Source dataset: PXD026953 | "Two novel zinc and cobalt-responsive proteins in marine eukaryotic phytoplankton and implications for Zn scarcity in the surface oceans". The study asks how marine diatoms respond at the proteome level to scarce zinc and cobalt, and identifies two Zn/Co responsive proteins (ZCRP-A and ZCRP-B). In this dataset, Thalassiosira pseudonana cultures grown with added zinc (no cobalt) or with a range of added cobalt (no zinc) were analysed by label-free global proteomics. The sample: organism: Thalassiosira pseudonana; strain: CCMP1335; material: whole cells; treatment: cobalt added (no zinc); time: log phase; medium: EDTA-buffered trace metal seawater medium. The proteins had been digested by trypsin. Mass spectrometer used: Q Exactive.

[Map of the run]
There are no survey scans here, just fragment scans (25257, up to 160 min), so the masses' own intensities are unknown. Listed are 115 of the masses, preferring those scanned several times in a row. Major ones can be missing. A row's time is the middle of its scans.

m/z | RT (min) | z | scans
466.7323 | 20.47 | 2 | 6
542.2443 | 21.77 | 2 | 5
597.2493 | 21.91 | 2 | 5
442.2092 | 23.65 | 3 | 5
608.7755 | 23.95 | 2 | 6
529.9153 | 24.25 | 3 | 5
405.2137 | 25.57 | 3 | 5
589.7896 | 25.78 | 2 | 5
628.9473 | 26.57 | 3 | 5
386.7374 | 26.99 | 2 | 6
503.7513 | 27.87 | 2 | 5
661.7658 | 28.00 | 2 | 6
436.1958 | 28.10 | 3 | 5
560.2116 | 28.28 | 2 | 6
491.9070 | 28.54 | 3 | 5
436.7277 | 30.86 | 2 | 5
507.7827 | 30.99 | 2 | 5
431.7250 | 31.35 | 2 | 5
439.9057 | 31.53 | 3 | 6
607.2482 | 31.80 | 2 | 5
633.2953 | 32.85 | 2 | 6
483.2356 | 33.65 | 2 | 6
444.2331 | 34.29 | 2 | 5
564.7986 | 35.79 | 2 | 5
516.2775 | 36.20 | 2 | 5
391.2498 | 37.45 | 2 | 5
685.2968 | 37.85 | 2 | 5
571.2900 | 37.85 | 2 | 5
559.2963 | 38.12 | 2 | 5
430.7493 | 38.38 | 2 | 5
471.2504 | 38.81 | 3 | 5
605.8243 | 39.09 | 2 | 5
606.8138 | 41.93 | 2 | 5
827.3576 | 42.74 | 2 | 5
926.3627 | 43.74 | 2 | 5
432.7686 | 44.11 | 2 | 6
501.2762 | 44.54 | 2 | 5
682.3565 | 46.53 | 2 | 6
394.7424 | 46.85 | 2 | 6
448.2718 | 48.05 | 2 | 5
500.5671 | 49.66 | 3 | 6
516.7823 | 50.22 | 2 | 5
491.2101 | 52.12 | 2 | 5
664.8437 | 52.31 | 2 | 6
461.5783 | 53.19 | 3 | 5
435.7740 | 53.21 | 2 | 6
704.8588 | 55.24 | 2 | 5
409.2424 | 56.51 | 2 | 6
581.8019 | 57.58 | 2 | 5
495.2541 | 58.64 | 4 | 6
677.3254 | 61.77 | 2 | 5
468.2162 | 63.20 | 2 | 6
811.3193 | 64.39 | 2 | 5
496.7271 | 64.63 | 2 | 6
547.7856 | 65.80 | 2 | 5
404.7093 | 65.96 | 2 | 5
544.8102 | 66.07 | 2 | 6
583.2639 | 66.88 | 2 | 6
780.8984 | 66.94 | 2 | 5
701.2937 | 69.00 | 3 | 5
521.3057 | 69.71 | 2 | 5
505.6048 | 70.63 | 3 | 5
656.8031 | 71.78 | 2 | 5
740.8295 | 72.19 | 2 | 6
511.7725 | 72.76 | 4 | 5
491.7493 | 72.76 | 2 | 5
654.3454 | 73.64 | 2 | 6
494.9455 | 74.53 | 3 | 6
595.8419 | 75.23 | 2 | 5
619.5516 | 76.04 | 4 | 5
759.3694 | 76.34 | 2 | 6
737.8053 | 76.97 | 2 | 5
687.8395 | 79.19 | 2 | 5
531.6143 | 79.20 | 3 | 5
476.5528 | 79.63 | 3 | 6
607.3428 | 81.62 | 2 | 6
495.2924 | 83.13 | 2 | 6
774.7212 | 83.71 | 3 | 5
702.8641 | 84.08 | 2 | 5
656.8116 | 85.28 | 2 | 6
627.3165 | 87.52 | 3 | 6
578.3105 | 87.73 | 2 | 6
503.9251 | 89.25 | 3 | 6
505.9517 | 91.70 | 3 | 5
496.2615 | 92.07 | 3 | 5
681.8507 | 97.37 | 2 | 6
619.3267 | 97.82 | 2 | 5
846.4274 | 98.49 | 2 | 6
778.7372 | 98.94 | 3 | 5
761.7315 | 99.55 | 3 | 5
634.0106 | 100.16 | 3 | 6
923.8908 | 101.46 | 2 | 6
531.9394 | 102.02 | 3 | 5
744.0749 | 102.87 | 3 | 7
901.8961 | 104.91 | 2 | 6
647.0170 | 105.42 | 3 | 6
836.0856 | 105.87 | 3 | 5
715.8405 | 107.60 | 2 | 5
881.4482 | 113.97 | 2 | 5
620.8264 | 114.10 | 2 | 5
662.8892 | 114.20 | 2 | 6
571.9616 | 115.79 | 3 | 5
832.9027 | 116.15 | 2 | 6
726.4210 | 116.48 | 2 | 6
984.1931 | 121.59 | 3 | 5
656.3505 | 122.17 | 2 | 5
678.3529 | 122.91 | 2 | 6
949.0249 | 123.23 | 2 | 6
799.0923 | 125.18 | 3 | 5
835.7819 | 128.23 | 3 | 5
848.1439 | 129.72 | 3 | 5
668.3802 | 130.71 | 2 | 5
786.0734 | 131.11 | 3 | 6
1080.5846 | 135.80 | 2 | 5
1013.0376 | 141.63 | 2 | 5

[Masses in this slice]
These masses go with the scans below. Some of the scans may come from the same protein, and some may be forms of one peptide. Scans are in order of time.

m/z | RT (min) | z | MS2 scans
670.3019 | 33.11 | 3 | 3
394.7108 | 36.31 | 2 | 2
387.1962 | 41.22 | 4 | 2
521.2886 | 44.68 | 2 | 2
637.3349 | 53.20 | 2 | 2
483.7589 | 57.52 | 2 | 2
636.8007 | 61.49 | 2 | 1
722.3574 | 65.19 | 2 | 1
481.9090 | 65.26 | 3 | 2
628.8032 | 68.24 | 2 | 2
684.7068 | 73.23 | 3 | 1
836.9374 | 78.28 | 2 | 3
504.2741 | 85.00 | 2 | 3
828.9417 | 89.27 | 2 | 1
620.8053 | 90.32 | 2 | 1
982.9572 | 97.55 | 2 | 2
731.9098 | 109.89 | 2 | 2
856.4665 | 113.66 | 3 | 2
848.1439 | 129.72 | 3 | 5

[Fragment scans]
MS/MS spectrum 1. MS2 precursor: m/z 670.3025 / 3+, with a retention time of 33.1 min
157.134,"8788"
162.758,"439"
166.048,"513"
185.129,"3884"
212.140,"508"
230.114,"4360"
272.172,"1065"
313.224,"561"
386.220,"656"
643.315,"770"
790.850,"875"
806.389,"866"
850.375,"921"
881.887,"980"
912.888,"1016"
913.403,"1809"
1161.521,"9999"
Explained peaks: 157.134 (a_2+), 185.129 (b_2+), 272.172 (y_2+), 386.220 (y_3+), 643.315 (y_5+), 790.850 (y_13++), 806.389 (y_6+), 912.888 (y_15++), 1161.521 (y_9+)
Top hit: AIEDSGM[Oxidation]KPEEYQENPR
Estimated confidence: fairly confident, 90%
From: Nodulation protein E (THAPSDRAFT_12152, B8CGL7, Thalassiosira pseudonana)

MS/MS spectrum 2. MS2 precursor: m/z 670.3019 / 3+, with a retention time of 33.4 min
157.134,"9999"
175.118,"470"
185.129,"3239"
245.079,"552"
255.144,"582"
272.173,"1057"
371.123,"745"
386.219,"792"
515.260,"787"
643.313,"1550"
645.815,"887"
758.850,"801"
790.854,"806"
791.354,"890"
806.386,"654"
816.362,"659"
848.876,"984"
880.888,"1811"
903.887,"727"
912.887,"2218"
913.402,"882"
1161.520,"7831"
Same precursor as scan 1 and at about the same time. Recurring here: scan 1's b_2+, y_2+, y_3+, y_5+, y_6+, y_9+, y_13++ and y_15++.
Explained peaks: 157.134 (a_2+), 175.118 (y_1+), 185.129 (b_2+), 245.079 (int ED), 255.144 (y_2-NH3+), 272.173 (y_2+), 386.219 (y_3+), 515.260 (y_4+), 643.313 (y_5+), 790.854 (y_13++), 791.354 (y_13++ M+1), 806.386 (y_6+), 880.888 (y_15-CH4SO++), 903.887 (y_15-H2O++), 912.887 (y_15++), 1161.520 (y_9+)
Top hit: AIEDSGM[Oxidation]KPEEYQENPR
Estimated confidence: confident, 99%
From: Nodulation protein E (THAPSDRAFT_12152, B8CGL7, Thalassiosira pseudonana)

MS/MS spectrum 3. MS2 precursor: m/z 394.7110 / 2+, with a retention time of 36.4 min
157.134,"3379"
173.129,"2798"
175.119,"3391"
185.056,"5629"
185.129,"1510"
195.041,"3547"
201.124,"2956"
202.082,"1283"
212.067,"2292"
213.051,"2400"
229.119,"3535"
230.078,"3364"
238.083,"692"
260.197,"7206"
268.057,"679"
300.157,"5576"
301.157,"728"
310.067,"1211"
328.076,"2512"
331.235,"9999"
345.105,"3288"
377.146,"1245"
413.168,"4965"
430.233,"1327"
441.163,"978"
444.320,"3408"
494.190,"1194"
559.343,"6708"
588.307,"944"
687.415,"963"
Explained peaks: 157.134 (int LA-CO), 185.129 (int LA), 201.124 (int DL-CO), 202.082 (a_2+), 212.067 (b_2-H2O+), 213.051 (b_2-NH3+), 229.119 (int DL), 230.078 (b_2+), 260.197 (y_2+), 300.157 (int DLA), 328.076 (b_3-NH3+), 331.235 (y_3+), 345.105 (b_3+), 441.163 (b_4-NH3+), 444.320 (y_4+), 559.343 (y_5+)
Top hit: DNDLAIK
Estimated confidence: leaning, 65%
Also possible: DNDIIAK (doubtful, 25%)
From: Clathrin heavy chain (CHC, B8C8U9, Thalassiosira pseudonana), if the peptide is right

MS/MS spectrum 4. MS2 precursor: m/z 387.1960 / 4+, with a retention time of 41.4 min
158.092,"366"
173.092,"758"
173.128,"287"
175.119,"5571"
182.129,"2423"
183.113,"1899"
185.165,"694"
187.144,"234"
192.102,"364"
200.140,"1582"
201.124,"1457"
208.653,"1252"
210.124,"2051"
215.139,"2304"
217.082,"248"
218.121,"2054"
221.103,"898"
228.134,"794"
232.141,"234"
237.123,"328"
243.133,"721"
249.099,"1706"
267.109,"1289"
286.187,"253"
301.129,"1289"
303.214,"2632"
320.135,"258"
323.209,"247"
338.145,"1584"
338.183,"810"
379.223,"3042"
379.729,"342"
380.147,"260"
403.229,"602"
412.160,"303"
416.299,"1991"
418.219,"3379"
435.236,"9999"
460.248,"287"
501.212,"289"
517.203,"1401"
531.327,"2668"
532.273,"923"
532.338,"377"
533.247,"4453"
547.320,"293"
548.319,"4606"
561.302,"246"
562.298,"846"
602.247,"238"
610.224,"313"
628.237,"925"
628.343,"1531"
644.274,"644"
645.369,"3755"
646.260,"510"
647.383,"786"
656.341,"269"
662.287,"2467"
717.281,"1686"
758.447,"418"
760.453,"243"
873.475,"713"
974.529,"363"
Explained peaks: 158.092 (y_1-NH3+), 175.119 (y_1+), 200.140 (y_3-NH3++), 208.653 (y_3++), 286.187 (y_2-NH3+), 303.214 (y_2+), 320.135 (int AEH-H2O), 338.145 (int AEH), 379.729 (y_6++), 380.147 (int YTD), 416.299 (y_3+), 501.212 (int AEHY), 517.203 (int HYTD), 531.327 (y_4+), 628.343 (y_5-NH3+), 645.369 (y_5+), 758.447 (y_6+), 873.475 (y_7+), 974.529 (y_8+)
Top hit: AAEHYTDINDIKR
Estimated confidence: confident, 99%
From: Clathrin heavy chain (CHC, B8C8U9, Thalassiosira pseudonana)

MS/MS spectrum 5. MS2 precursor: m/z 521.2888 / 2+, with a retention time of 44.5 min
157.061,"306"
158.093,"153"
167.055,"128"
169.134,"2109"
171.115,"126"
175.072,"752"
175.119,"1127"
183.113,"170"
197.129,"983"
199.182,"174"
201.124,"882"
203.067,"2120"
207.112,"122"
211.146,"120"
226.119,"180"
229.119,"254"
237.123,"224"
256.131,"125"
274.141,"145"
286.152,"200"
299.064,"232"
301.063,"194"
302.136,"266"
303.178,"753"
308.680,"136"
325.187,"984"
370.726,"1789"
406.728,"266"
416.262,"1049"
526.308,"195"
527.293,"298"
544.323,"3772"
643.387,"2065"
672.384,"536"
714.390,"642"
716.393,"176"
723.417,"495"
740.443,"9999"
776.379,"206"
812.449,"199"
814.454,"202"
Explained peaks: 158.093 (y_1-NH3+), 169.134 (int VP-CO), 175.072 (a_2+), 175.119 (y_1+), 197.129 (int VP), 203.067 (b_2+), 274.141 (a_3+), 286.152 (y_2-NH3+), 302.136 (b_3+), 303.178 (y_2+), 325.187 (int PVQ), 370.726 (y_6++), 416.262 (y_3+), 526.308 (y_4-H2O+), 527.293 (y_4-NH3+), 544.323 (y_4+), 643.387 (y_5+), 723.417 (y_6-NH3+), 740.443 (y_6+)
Top hit: SDVPVQIQR
Estimated confidence: confident, 99%
From: Uncharacterized protein (THAPS_23510, B5YN99, Thalassiosira pseudonana)

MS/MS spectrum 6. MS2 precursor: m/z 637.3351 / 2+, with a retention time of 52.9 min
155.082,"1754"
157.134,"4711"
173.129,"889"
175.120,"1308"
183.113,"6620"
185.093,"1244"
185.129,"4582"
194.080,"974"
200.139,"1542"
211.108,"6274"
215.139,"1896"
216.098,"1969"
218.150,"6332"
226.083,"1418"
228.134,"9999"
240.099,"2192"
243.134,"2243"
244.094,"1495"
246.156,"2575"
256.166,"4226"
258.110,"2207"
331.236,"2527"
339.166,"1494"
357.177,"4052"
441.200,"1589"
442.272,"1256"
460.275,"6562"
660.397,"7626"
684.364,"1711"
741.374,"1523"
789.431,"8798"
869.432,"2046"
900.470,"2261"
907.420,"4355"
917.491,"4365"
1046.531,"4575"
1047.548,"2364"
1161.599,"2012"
Explained peaks: 157.134 (int LA-CO), 185.129 (int LA), 200.139 (a_2+), 211.108 (b_2-NH3+), 215.139 (int IE-CO), 216.098 (int NE-CO), 218.150 (y_2+), 226.083 (int NE-H2O), 228.134 (b_2+), 240.099 (int EQ-H2O), 243.134 (int IE), 244.094 (int NE), 258.110 (int EQ), 331.236 (y_3+), 339.166 (b_3-H2O+), 357.177 (b_3+), 442.272 (y_4-H2O+), 460.275 (y_4+), 660.397 (y_6+), 789.431 (y_7+), 900.470 (y_8-NH3+), 917.491 (y_8+), 1046.531 (y_9+)
Top hit: LNEQESIELAK
Estimated confidence: confident, 99%
From: Clathrin heavy chain (CHC, B8C8U9, Thalassiosira pseudonana)

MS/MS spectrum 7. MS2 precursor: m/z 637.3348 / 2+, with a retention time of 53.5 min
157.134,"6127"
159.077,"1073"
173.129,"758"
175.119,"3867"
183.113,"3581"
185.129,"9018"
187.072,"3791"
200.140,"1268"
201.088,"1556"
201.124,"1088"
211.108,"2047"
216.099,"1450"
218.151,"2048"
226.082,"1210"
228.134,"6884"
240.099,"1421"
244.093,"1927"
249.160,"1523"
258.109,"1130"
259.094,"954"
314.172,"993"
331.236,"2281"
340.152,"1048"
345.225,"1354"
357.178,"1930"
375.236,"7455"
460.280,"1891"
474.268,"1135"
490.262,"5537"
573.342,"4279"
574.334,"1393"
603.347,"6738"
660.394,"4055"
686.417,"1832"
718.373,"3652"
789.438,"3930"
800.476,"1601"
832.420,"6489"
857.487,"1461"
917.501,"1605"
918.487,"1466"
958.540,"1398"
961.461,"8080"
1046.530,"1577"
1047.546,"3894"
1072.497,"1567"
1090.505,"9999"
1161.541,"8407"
The same precursor as scan 6. Shared peaks include that scan's b_3+, y_2+, y_3+, y_4+, y_6+, y_7+, y_8+ and y_9+.
Explained peaks: 200.140 (a_2+), 201.124 (y_2-NH3+), 211.108 (b_2-NH3+), 218.151 (y_2+), 228.134 (b_2+), 314.172 (int ELA), 331.236 (y_3+), 340.152 (b_3-NH3+), 357.178 (b_3+), 460.280 (y_4+), 660.394 (y_6+), 789.438 (y_7+), 917.501 (y_8+), 1046.530 (y_9+)
Top hit: LNEQESIELAK
Estimated confidence: confident, 99%
From: Clathrin heavy chain (CHC, B8C8U9, Thalassiosira pseudonana)

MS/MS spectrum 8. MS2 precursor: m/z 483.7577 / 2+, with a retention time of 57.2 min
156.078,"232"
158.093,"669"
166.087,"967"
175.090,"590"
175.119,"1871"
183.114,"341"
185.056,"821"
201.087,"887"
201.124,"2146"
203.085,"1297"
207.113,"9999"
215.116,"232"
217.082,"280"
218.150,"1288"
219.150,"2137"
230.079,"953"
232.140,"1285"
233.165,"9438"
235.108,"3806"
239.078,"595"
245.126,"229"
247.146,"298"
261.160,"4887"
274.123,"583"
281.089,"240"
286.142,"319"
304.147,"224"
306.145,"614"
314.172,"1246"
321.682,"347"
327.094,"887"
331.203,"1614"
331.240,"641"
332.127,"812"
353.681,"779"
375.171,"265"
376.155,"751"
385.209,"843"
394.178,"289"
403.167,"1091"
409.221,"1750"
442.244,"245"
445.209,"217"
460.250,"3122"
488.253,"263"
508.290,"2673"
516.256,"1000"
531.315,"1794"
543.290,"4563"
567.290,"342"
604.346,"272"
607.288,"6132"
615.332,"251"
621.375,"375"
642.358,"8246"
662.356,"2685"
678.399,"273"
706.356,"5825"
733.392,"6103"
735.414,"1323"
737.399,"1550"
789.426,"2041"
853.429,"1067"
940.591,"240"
Explained peaks: 158.093 (y_1-NH3+), 175.119 (y_1+), 215.116 (y_2-NH3+), 232.140 (y_2+), 233.165 (a_2+), 261.160 (b_2+), 286.142 (int EVG), 304.147 (y_5++), 321.682 (y_6-CH4SO++), 353.681 (y_6++), 376.155 (int VM[Oxidation]E), 394.178 (int FVM[Oxidation]), 442.244 (y_4-H2O+), 460.250 (y_4+), 543.290 (y_5-CH4SO+), 607.288 (y_5+), 642.358 (y_6-CH4SO+), 706.356 (y_6+), 789.426 (y_7-CH4SO+), 853.429 (y_7+)
Top hit: LFVM[Oxidation]EVGR
Estimated confidence: confident, 99%
From: Clathrin heavy chain (CHC, B8C8U9, Thalassiosira pseudonana)

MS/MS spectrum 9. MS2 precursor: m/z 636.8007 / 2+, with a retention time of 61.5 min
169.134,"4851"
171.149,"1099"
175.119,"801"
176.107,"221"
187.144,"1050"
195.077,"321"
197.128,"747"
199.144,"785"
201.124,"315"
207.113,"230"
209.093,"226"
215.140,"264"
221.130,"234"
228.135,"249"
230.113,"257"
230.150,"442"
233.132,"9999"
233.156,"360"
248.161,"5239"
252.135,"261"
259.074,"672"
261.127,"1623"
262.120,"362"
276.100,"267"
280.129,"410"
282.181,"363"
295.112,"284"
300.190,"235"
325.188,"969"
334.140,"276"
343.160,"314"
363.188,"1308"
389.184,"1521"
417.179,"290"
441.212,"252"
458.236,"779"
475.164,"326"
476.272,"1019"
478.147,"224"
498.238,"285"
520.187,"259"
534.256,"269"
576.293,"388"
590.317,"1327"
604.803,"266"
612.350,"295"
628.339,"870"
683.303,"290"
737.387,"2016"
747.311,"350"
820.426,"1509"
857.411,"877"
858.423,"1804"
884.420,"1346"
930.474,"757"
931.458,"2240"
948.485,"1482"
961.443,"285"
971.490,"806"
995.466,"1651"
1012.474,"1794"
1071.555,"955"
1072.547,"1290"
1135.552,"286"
Explained peaks: 197.128 (b_2-CH4SO+), 228.135 (int NL), 230.150 (y_2-H2O+), 233.132 (a_2+), 248.161 (y_2+), 261.127 (b_2+), 262.120 (int FN), 276.100 (int QM[Oxidation]), 295.112 (int M[Oxidation]F), 325.188 (b_3-CH4SO+), 343.160 (int NLD), 363.188 (y_3+), 389.184 (b_3+), 476.272 (y_4+), 590.317 (y_5+), 604.803 (precursor-CH4SO++), 737.387 (y_6+), 820.426 (y_7-CH4SO+), 884.420 (y_7+), 948.485 (y_8-CH4SO+), 961.443 (b_8-CH4SO+), 1012.474 (y_8+)
Top hit: M[Oxidation]IQM[Oxidation]FNLDTK
Estimated confidence: confident, 99%
From: Clathrin heavy chain (CHC, B8C8U9, Thalassiosira pseudonana)

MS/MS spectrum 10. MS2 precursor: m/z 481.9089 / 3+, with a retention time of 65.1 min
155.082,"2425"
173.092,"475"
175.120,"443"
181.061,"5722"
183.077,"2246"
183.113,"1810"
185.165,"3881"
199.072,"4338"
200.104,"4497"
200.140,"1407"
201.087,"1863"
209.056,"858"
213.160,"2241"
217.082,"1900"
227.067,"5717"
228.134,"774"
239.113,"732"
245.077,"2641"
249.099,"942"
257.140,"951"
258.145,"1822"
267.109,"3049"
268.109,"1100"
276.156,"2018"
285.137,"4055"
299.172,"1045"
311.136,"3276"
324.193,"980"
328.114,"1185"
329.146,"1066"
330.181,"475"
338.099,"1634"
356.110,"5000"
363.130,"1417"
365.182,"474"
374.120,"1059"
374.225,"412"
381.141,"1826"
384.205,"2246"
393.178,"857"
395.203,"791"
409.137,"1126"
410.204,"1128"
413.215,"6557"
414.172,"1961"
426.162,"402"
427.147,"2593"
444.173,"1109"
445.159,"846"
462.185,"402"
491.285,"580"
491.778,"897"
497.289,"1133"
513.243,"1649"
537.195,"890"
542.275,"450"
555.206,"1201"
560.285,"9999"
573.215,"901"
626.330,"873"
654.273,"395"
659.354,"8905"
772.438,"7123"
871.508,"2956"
Explained peaks: 173.092 (int EA-CO), 183.077 (int EA-H2O), 185.165 (int VL-CO), 200.104 (int AQ), 200.140 (int QV-CO), 201.087 (int EA), 213.160 (int VL), 217.082 (a_2+), 227.067 (b_2-H2O+), 228.134 (int QV), 239.113 (int HE-CO), 245.077 (b_2+), 249.099 (int HE-H2O), 257.140 (int FH-CO), 258.145 (y_2-H2O+), 267.109 (int HE), 276.156 (y_2+), 285.137 (int FH), 299.172 (int AQV), 311.136 (int EAQ-H2O), 329.146 (int EAQ), 330.181 (y_5++), 356.110 (b_3-H2O+), 374.120 (b_3+), 384.205 (int VFH), 395.203 (y_3-H2O+), 413.215 (y_3+), 427.147 (b_4-H2O+), 444.173 (int DEAQ), 445.159 (b_4+), 491.285 (y_8-H2O++), 491.778 (y_8-NH3++), 497.289 (int LVFH), 542.275 (y_4-H2O+), 555.206 (b_5-H2O+), 560.285 (y_4+), 573.215 (b_5+), 654.273 (b_6-H2O+), 659.354 (y_5+), 772.438 (y_6+), 871.508 (y_7+)
Top hit: EDEAQVLVFHEK
Estimated confidence: confident, 99%
From: Clathrin heavy chain (CHC, B8C8U9, Thalassiosira pseudonana)

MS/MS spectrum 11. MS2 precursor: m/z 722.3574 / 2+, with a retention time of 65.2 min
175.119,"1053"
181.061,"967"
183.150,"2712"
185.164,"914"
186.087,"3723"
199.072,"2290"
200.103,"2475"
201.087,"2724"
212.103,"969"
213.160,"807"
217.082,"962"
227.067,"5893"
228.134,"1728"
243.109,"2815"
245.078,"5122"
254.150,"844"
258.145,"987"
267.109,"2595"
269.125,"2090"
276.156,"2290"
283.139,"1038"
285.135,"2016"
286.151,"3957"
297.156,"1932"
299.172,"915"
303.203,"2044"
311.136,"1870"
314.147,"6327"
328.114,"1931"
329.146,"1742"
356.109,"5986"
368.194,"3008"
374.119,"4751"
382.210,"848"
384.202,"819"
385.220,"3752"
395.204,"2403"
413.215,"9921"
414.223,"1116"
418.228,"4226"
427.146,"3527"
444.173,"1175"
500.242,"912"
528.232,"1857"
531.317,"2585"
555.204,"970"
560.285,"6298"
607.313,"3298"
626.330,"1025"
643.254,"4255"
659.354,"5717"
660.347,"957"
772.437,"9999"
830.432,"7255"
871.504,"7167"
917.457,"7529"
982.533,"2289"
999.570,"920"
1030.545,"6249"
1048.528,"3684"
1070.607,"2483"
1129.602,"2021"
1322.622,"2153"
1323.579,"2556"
The same neutral mass as scan 10, at another charge and at about the same time. Recurring here: that scan's b_2+, b_3+, y_2+, y_3+, y_4+, y_5+, y_6+ and y_7+.
Explained peaks: 185.164 (int VL-CO), 200.103 (int AQ), 201.087 (int EA), 213.160 (int VL), 217.082 (a_2+), 227.067 (b_2-H2O+), 228.134 (int QV), 245.078 (b_2+), 258.145 (y_2-H2O+), 267.109 (int HE), 276.156 (y_2+), 285.135 (int FH), 299.172 (int AQV), 311.136 (int EAQ-H2O), 329.146 (int EAQ), 356.109 (b_3-H2O+), 374.119 (b_3+), 384.202 (int VFH), 395.204 (y_3-H2O+), 413.215 (y_3+), 427.146 (b_4-H2O+), 444.173 (int DEAQ), 555.204 (b_5-H2O+), 560.285 (y_4+), 659.354 (y_5+), 772.437 (y_6+), 871.504 (y_7+), 982.533 (y_8-NH3+), 999.570 (y_8+), 1070.607 (y_9+)
Top hit: EDEAQVLVFHEK
Estimated confidence: confident, 99%
From: Clathrin heavy chain (CHC, B8C8U9, Thalassiosira pseudonana)

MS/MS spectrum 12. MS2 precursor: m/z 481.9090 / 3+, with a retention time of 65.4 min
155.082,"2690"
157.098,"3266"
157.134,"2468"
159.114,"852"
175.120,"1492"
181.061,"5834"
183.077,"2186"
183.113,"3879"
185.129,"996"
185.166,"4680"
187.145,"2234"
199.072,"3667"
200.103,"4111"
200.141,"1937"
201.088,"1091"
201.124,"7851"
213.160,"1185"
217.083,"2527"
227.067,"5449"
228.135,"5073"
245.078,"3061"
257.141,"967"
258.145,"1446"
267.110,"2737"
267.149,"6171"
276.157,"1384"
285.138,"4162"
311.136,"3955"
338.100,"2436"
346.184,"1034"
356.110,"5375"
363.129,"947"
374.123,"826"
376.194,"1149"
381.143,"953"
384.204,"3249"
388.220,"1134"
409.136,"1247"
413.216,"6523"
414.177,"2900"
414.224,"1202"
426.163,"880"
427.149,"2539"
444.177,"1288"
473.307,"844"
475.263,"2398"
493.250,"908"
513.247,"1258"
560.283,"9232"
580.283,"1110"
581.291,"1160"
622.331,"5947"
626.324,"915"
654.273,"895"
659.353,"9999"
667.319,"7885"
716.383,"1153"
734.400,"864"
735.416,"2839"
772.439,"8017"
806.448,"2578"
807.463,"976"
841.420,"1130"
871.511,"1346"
The same precursor as scan 10 and at about the same time. Recurring here: scan 10's b_2+, b_3+, y_2+, y_3+, y_4+, y_5+, y_6+ and y_7+.
Explained peaks: 217.083 (a_2+), 227.067 (b_2-H2O+), 245.078 (b_2+), 258.145 (y_2-H2O+), 276.157 (y_2+), 356.110 (b_3-H2O+), 374.123 (b_3+), 384.204 (int VFH), 413.216 (y_3+), 414.177 (int FHE), 427.149 (b_4-H2O+), 444.177 (int DEAQ), 513.247 (int VFHE), 560.283 (y_4+), 654.273 (b_6-H2O+), 659.353 (y_5+), 772.439 (y_6+), 871.511 (y_7+)
Top hit: EDEAQVLVFHEK
Estimated confidence: confident, 99%
From: Clathrin heavy chain (CHC, B8C8U9, Thalassiosira pseudonana)

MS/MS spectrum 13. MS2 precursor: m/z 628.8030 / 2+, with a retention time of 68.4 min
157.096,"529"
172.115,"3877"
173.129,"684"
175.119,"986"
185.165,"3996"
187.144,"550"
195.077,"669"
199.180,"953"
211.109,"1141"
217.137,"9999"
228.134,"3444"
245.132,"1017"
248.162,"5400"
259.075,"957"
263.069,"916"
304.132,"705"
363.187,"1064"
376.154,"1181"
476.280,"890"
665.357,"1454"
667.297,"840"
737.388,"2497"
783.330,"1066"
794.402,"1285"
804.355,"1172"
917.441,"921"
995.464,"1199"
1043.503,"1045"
Against scan 9, this peptide measures about 16.00 Da lighter. Shared peaks include that scan's y_2+, y_3+, y_4+ and y_6+. Moved by the same mass: that scan's b_2+ to 245.132.
Explained peaks: 217.137 (a_2+), 228.134 (int NL), 245.132 (b_2+), 248.162 (y_2+), 363.187 (y_3+), 476.280 (y_4+), 667.297 (b_5+), 737.388 (y_6+), 995.464 (y_8-NH3+)
Top hit: MIQM[Oxidation]FNLDTK
Estimated confidence: confident, 98%
From: Clathrin heavy chain (CHC, B8C8U9, Thalassiosira pseudonana)

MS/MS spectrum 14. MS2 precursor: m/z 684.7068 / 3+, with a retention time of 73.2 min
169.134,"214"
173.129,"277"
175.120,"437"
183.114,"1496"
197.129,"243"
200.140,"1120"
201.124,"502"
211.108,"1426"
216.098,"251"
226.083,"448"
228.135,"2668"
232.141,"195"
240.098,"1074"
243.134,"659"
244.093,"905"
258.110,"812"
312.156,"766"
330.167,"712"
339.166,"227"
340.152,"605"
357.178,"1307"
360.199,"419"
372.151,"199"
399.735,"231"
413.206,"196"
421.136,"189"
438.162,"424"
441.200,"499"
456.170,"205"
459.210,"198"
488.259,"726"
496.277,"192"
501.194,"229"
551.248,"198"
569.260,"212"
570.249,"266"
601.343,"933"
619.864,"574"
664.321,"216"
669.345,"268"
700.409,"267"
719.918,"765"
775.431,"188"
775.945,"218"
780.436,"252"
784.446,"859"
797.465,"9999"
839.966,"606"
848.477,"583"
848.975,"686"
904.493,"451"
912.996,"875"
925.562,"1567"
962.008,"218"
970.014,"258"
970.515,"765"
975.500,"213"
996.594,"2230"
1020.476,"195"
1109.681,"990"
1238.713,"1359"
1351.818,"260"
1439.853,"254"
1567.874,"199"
Relative to scan 6, this peptide measures about 778.44 Da heavier. The peaks in common include scan 6's b_2+ and b_3+. Shifted by that mass: scan 6's y_2+ to 996.594 (y_9+ here), y_3+ to 1109.681 (y_10+ here), y_4+ to 1238.713 (y_11+ here), y_7+ to 1567.874 (y_14+ here).
Explained peaks: 169.134 (int PV-CO), 173.129 (int SI-CO), 175.120 (y_1+), 183.114 (int SI-H2O), 197.129 (int PV), 200.140 (a_2+), 201.124 (int SI), 211.108 (b_2-NH3+), 216.098 (int NE-CO), 226.083 (int NE-H2O), 228.135 (b_2+), 232.141 (y_2+), 240.098 (int EQ-H2O), 243.134 (int IE), 244.093 (int NE), 258.110 (int EQ), 312.156 (int ESI-H2O), 330.167 (int ESI), 339.166 (b_3-H2O+), 340.152 (b_3-NH3+), 357.178 (b_3+), 360.199 (y_3+), 372.151 (int NEQ), 459.210 (int ESIE), 488.259 (y_4+), 501.194 (int NEQE), 601.343 (y_5+), 619.864 (y_11++), 700.409 (y_6+), 719.918 (y_13++), 775.431 (y_14-H2O++), 780.436 (y_7-NH3+), 784.446 (y_14++), 797.465 (y_7+), 839.966 (y_15-NH3++), 848.477 (y_15++), 848.975 (y_15++ M+1), 904.493 (y_16-NH3++), 912.996 (y_16++), 925.562 (y_8+), 970.014 (y_17++), 996.594 (y_9+), 1109.681 (y_10+), 1238.713 (y_11+), 1351.818 (y_12+), 1567.874 (y_14+)
Top hit: LNEQESIELAKPVLQQGR
Estimated confidence: confident, 99%
From: Clathrin heavy chain (CHC, B8C8U9, Thalassiosira pseudonana)

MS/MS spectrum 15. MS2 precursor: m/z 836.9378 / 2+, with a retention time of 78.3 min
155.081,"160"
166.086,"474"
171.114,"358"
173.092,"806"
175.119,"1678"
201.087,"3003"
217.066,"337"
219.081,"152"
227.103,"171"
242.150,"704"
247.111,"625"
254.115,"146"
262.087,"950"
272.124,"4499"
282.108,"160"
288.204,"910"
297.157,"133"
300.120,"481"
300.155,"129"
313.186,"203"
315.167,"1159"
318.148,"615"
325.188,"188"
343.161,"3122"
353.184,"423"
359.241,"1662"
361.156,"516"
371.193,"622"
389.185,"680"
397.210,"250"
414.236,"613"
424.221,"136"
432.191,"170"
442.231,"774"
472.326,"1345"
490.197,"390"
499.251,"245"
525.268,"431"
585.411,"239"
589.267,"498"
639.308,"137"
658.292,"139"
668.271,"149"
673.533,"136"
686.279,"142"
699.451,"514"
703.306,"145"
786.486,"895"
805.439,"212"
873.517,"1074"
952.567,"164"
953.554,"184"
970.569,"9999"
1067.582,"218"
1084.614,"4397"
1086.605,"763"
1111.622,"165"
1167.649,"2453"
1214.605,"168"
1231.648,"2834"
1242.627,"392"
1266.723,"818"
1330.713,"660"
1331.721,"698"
Explained peaks: 171.114 (int AV), 173.092 (a_2+), 175.119 (y_1+), 201.087 (b_2+), 242.150 (int AAV), 247.111 (int VM[Oxidation]), 254.115 (b_3-H2O+), 262.087 (int M[Oxidation]N), 272.124 (b_3+), 288.204 (y_2+), 315.167 (a_4+), 318.148 (int AVM[Oxidation]), 343.161 (b_4+), 359.241 (y_3+), 361.156 (int VM[Oxidation]N), 371.193 (int EAAV), 389.185 (int AAVM[Oxidation]), 414.236 (a_5+), 424.221 (b_5-H2O+), 432.191 (int AVM[Oxidation]N), 442.231 (b_5+), 472.326 (y_4+), 499.251 (int PSSNI), 525.268 (b_6-CH4SO+), 585.411 (y_5+), 589.267 (b_6+), 639.308 (b_7-CH4SO+), 686.279 (b_7-NH3+), 699.451 (y_6+), 703.306 (b_7+), 786.486 (y_7+), 873.517 (y_8+), 952.567 (y_9-H2O+), 970.569 (y_9+), 1067.582 (y_10-NH3+), 1084.614 (y_10+), 1167.649 (y_11-CH4SO+), 1231.648 (y_11+), 1266.723 (y_12-CH4SO+), 1330.713 (y_12+), 1331.721 (y_12+ M+1)
Top hit: AEAAVM[Oxidation]NPSSNILALR
Estimated confidence: confident, 99%
From: Clathrin heavy chain (CHC, B8C8U9, Thalassiosira pseudonana)

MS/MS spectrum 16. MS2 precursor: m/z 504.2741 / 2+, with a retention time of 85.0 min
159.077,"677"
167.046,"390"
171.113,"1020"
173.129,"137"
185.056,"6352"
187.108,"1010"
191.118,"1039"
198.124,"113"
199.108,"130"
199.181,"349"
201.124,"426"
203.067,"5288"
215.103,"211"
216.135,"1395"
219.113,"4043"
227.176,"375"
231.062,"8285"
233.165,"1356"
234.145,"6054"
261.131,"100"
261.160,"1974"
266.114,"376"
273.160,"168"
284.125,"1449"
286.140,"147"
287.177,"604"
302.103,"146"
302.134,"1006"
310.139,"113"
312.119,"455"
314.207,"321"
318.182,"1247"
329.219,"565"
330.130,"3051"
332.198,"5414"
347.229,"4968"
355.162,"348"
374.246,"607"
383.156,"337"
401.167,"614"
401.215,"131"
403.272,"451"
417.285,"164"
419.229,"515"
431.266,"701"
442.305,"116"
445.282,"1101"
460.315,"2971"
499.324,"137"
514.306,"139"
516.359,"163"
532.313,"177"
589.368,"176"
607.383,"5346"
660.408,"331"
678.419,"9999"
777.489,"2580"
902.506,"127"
Explained peaks: 171.113 (int VA), 173.129 (int LS-CO), 187.108 (int DV-CO), 191.118 (int AF-CO), 199.181 (int LL-CO), 201.124 (int LS), 203.067 (a_2+), 215.103 (int DV), 216.135 (y_2-H2O+), 219.113 (int AF), 227.176 (int LL), 231.062 (b_2+), 233.165 (int FL-CO), 234.145 (y_2+), 261.160 (int FL), 286.140 (int DVA), 302.134 (a_3+), 312.119 (b_3-H2O+), 314.207 (int LLS), 318.182 (int VAF), 329.219 (y_3-H2O+), 330.130 (b_3+), 332.198 (int AFL), 347.229 (y_3+), 374.246 (int FLL), 383.156 (b_4-H2O+), 401.167 (b_4+), 431.266 (int VAFL), 442.305 (y_4-H2O+), 445.282 (int AFLL), 460.315 (y_4+), 589.368 (y_5-H2O+), 607.383 (y_5+), 660.408 (y_6-H2O+), 678.419 (y_6+), 777.489 (y_7+)
Top hit: DDVAFLLSK
Estimated confidence: confident, 99%
From: Clathrin heavy chain (CHC, B8C8U9, Thalassiosira pseudonana)

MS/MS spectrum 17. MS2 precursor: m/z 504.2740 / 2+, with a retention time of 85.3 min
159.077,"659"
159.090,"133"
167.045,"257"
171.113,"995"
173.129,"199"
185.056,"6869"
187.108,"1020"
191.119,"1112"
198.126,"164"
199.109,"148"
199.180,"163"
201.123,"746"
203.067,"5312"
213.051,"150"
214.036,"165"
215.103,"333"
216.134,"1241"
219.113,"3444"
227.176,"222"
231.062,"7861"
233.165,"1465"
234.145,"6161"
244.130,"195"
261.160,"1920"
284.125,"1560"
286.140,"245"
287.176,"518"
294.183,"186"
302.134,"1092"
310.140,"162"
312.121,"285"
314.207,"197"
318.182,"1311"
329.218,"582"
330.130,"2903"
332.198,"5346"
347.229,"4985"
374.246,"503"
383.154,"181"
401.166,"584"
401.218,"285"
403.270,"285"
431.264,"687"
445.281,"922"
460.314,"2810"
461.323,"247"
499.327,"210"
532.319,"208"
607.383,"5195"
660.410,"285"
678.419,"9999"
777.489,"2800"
The same precursor as scan 16 and at about the same time. Shared peaks include scan 16's b_3+, b_4+, y_2+, y_3+, y_4+, y_5+, y_6+ and y_7+.
Explained peaks: 171.113 (int VA), 173.129 (int LS-CO), 187.108 (int DV-CO), 191.119 (int AF-CO), 199.180 (int LL-CO), 201.123 (int LS), 203.067 (a_2+), 213.051 (b_2-H2O+), 215.103 (int DV), 216.134 (y_2-H2O+), 219.113 (int AF), 227.176 (int LL), 231.062 (b_2+), 233.165 (int FL-CO), 234.145 (y_2+), 261.160 (int FL), 286.140 (int DVA), 302.134 (a_3+), 312.121 (b_3-H2O+), 314.207 (int LLS), 318.182 (int VAF), 329.218 (y_3-H2O+), 330.130 (b_3+), 332.198 (int AFL), 347.229 (y_3+), 374.246 (int FLL), 383.154 (b_4-H2O+), 401.166 (b_4+), 431.264 (int VAFL), 445.281 (int AFLL), 460.314 (y_4+), 607.383 (y_5+), 660.410 (y_6-H2O+), 678.419 (y_6+), 777.489 (y_7+)
Top hit: DDVAFLLSK
Estimated confidence: confident, 99%
From: Clathrin heavy chain (CHC, B8C8U9, Thalassiosira pseudonana)

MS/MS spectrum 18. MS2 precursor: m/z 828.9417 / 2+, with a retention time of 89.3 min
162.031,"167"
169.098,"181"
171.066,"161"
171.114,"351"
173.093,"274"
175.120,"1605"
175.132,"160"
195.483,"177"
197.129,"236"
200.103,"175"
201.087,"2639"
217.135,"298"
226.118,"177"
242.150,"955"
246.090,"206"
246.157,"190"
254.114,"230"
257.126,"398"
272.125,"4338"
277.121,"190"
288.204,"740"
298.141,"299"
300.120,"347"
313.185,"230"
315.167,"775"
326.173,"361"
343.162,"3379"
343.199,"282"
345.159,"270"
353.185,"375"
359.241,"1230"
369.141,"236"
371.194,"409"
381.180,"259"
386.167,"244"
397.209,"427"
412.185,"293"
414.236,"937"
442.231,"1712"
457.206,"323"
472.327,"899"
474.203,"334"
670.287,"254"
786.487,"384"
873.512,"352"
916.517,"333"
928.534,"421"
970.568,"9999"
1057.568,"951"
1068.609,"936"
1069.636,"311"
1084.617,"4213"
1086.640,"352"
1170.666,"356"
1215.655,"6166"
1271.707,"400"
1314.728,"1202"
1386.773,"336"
Compared with scan 15, this peptide measures about 15.99 Da lighter. Shared peaks include scan 15's y_1+, y_2+, y_3+, y_4+, y_7+, y_8+, y_9+ and y_10+. Moved by the same mass: scan 15's y_11+ to 1215.655, y_12+ to 1314.728.
Explained peaks: 171.114 (int AV), 173.093 (a_2+), 175.120 (y_1+), 201.087 (b_2+), 242.150 (int AAV), 246.090 (int MN), 254.114 (b_3-H2O+), 272.125 (b_3+), 288.204 (y_2+), 315.167 (a_4+), 343.162 (b_4+), 345.159 (int VMN), 359.241 (y_3+), 371.194 (int EAAV), 386.167 (int NPSS), 414.236 (a_5+), 442.231 (b_5+), 472.327 (y_4+), 670.287 (b_7-NH3+), 786.487 (y_7+), 873.512 (y_8+), 970.568 (y_9+), 1084.617 (y_10+), 1215.655 (y_11+), 1314.728 (y_12+)
Top hit: AEAAVMNPSSNILALR
Estimated confidence: confident, 99%
From: Clathrin heavy chain (CHC, B8C8U9, Thalassiosira pseudonana)

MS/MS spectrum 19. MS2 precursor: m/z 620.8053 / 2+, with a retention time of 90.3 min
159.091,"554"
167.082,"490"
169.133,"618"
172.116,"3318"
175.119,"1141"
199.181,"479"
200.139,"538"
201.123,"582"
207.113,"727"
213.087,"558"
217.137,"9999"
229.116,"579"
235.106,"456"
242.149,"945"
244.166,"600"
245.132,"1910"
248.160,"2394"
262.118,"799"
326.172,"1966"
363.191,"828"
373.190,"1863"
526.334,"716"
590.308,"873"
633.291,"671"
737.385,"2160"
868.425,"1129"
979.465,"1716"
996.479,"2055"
Relative to scan 13, the neutral mass is about 16.00 Da lighter. Recurring here: that scan's b_2+, y_2+, y_3+ and y_6+.
Explained peaks: 201.123 (int LD-CO), 217.137 (a_2+), 229.116 (int LD), 242.149 (int IQ), 245.132 (b_2+), 248.160 (y_2+), 262.118 (int FN), 363.191 (y_3+), 373.190 (b_3+), 590.308 (y_5+), 633.291 (b_5-H2O+), 737.385 (y_6+), 868.425 (y_7+), 979.465 (y_8-NH3+), 996.479 (y_8+)
Top hit: MIQMFNLDTK
Estimated confidence: confident, 99%
From: Clathrin heavy chain (CHC, B8C8U9, Thalassiosira pseudonana)

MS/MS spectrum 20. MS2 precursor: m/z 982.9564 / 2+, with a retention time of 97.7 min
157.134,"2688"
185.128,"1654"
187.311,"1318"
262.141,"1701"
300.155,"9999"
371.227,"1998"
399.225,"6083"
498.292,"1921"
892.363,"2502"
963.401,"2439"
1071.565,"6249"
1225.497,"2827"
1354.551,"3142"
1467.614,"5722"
Explained peaks: 157.134 (a_2+), 185.128 (b_2+), 262.141 (y_2+), 300.155 (b_3+), 371.227 (a_4+), 399.225 (b_4+), 498.292 (b_5+), 892.363 (y_8+), 963.401 (y_9+), 1225.497 (y_11+), 1354.551 (y_12+), 1467.614 (y_13+)
Top hit: AIDVVLEDFASENNADDK
Estimated confidence: confident, 99%
From: Uncharacterized protein (THAPS_23510, B5YN99, Thalassiosira pseudonana)

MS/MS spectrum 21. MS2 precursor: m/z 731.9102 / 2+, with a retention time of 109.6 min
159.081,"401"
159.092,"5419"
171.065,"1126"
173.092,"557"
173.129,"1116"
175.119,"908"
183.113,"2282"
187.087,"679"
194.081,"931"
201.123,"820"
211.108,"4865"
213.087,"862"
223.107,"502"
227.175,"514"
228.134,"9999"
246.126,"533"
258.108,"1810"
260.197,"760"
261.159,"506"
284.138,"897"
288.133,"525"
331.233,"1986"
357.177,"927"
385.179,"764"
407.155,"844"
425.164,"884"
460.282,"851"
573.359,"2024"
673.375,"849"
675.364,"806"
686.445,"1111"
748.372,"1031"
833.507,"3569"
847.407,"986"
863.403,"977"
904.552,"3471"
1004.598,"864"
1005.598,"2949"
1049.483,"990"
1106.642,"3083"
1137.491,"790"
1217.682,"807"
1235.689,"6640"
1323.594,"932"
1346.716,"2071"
Explained peaks: 173.092 (int TA), 211.108 (b_2-NH3+), 227.175 (int LL), 228.134 (b_2+), 258.108 (int QE), 260.197 (y_2+), 261.159 (int FL), 331.233 (y_3+), 357.177 (b_3+), 460.282 (y_4+), 573.359 (y_5+), 673.375 (y_12-H2O++), 686.445 (y_6+), 833.507 (y_7+), 904.552 (y_8+), 1005.598 (y_9+), 1106.642 (y_10+), 1217.682 (y_11-H2O+), 1235.689 (y_11+), 1346.716 (y_12-NH3+)
Top hit: VQETTAFLLEALK
Estimated confidence: confident, 99%
From: Clathrin heavy chain (CHC, B8C8U9, Thalassiosira pseudonana)

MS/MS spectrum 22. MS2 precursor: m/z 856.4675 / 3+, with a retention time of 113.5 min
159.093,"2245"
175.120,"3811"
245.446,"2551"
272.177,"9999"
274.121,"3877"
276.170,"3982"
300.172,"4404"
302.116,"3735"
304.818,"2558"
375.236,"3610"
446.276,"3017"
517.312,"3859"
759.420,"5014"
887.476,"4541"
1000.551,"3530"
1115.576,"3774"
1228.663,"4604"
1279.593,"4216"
Explained peaks: 159.093 (immonium W), 175.120 (y_1+), 272.177 (a_2+), 276.170 (y_2+), 300.172 (b_2+), 375.236 (y_3+), 446.276 (y_4+), 517.312 (y_5+), 759.420 (y_7+), 887.476 (y_8+), 1000.551 (y_9+), 1115.576 (y_10+), 1228.663 (y_11+)
Top hit: WIVSVEPTQVSLIDLQNQAAVTR
Estimated confidence: confident, 99%
From: Clathrin heavy chain (CHC, B8C8U9, Thalassiosira pseudonana)

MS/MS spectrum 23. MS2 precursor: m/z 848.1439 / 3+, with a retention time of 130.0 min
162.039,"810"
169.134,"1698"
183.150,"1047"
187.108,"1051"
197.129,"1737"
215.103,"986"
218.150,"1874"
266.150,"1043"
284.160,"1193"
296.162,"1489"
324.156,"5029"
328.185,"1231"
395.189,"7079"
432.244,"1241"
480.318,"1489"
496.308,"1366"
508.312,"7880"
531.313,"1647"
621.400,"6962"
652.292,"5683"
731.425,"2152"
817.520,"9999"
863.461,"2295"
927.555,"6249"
Explained peaks: 169.134 (int PV-CO), 183.150 (a_2+), 187.108 (int VS), 197.129 (int PV), 215.103 (int VD), 218.150 (y_2+), 266.150 (int PVS-H2O), 284.160 (int PVS), 296.162 (int PPT), 324.156 (int PPE), 432.244 (y_4+), 480.318 (a_5+), 508.312 (b_5+), 531.313 (y_5+), 621.400 (b_6+), 731.425 (y_7+), 817.520 (b_8+), 863.461 (y_17++), 927.555 (y_9+)
Top hit: IPPTVIPVPPEAAADFPVSLVVDAK
Estimated confidence: fairly confident, 90%
From: Clathrin heavy chain (CHC, B8C8U9, Thalassiosira pseudonana)

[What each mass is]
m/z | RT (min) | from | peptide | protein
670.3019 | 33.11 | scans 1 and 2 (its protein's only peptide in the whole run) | AIEDSGM[Oxidation]KPEEYQENPR | Nodulation protein E (B8CGL7) (rests on one peptide)
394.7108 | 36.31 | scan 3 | DNDLAIK (uncertain) | CHC, if the peptide is right
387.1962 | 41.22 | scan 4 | AAEHYTDINDIKR | CHC
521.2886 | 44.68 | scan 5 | SDVPVQIQR | Uncharacterized protein (B5YN99)
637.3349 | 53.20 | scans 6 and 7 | LNEQESIELAK | CHC
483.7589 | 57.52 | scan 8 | LFVM[Oxidation]EVGR | CHC
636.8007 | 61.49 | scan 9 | M[Oxidation]IQM[Oxidation]FNLDTK | CHC
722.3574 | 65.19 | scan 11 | EDEAQVLVFHEK | CHC
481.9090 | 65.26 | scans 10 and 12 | EDEAQVLVFHEK | CHC
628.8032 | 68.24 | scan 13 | MIQM[Oxidation]FNLDTK | CHC
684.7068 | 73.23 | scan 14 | LNEQESIELAKPVLQQGR | CHC
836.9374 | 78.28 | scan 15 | AEAAVM[Oxidation]NPSSNILALR | CHC
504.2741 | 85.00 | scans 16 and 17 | DDVAFLLSK | CHC
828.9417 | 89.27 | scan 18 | AEAAVMNPSSNILALR | CHC
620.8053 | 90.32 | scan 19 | MIQMFNLDTK | CHC
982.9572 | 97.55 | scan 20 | AIDVVLEDFASENNADDK | Uncharacterized protein (B5YN99)
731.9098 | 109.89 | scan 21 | VQETTAFLLEALK | CHC
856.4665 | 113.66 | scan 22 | WIVSVEPTQVSLIDLQNQAAVTR | CHC
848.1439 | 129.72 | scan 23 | IPPTVIPVPPEAAADFPVSLVVDAK | CHC

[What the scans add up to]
- Scans 4, 6, 7, 8, 9, 10, 11, 12, 13, 14, 15, 16, 17, 18, 19, 21, 22 and 23: 11 peptides of Clathrin heavy chain (CHC, B8C8U9, Thalassiosira pseudonana). These scans cover residues 36-58, 63-78, 82-91, 208-219, 228-235, 245-278, 427-444, 560-572 and 628-640 of its 1718 residues. Scan 3 may belong here too.
- Scans 5 and 20: 2 peptides of Uncharacterized protein (THAPS_23510, B5YN99, Thalassiosira pseudonana). These scans cover residues 54-62 and 630-647 of its 998 residues.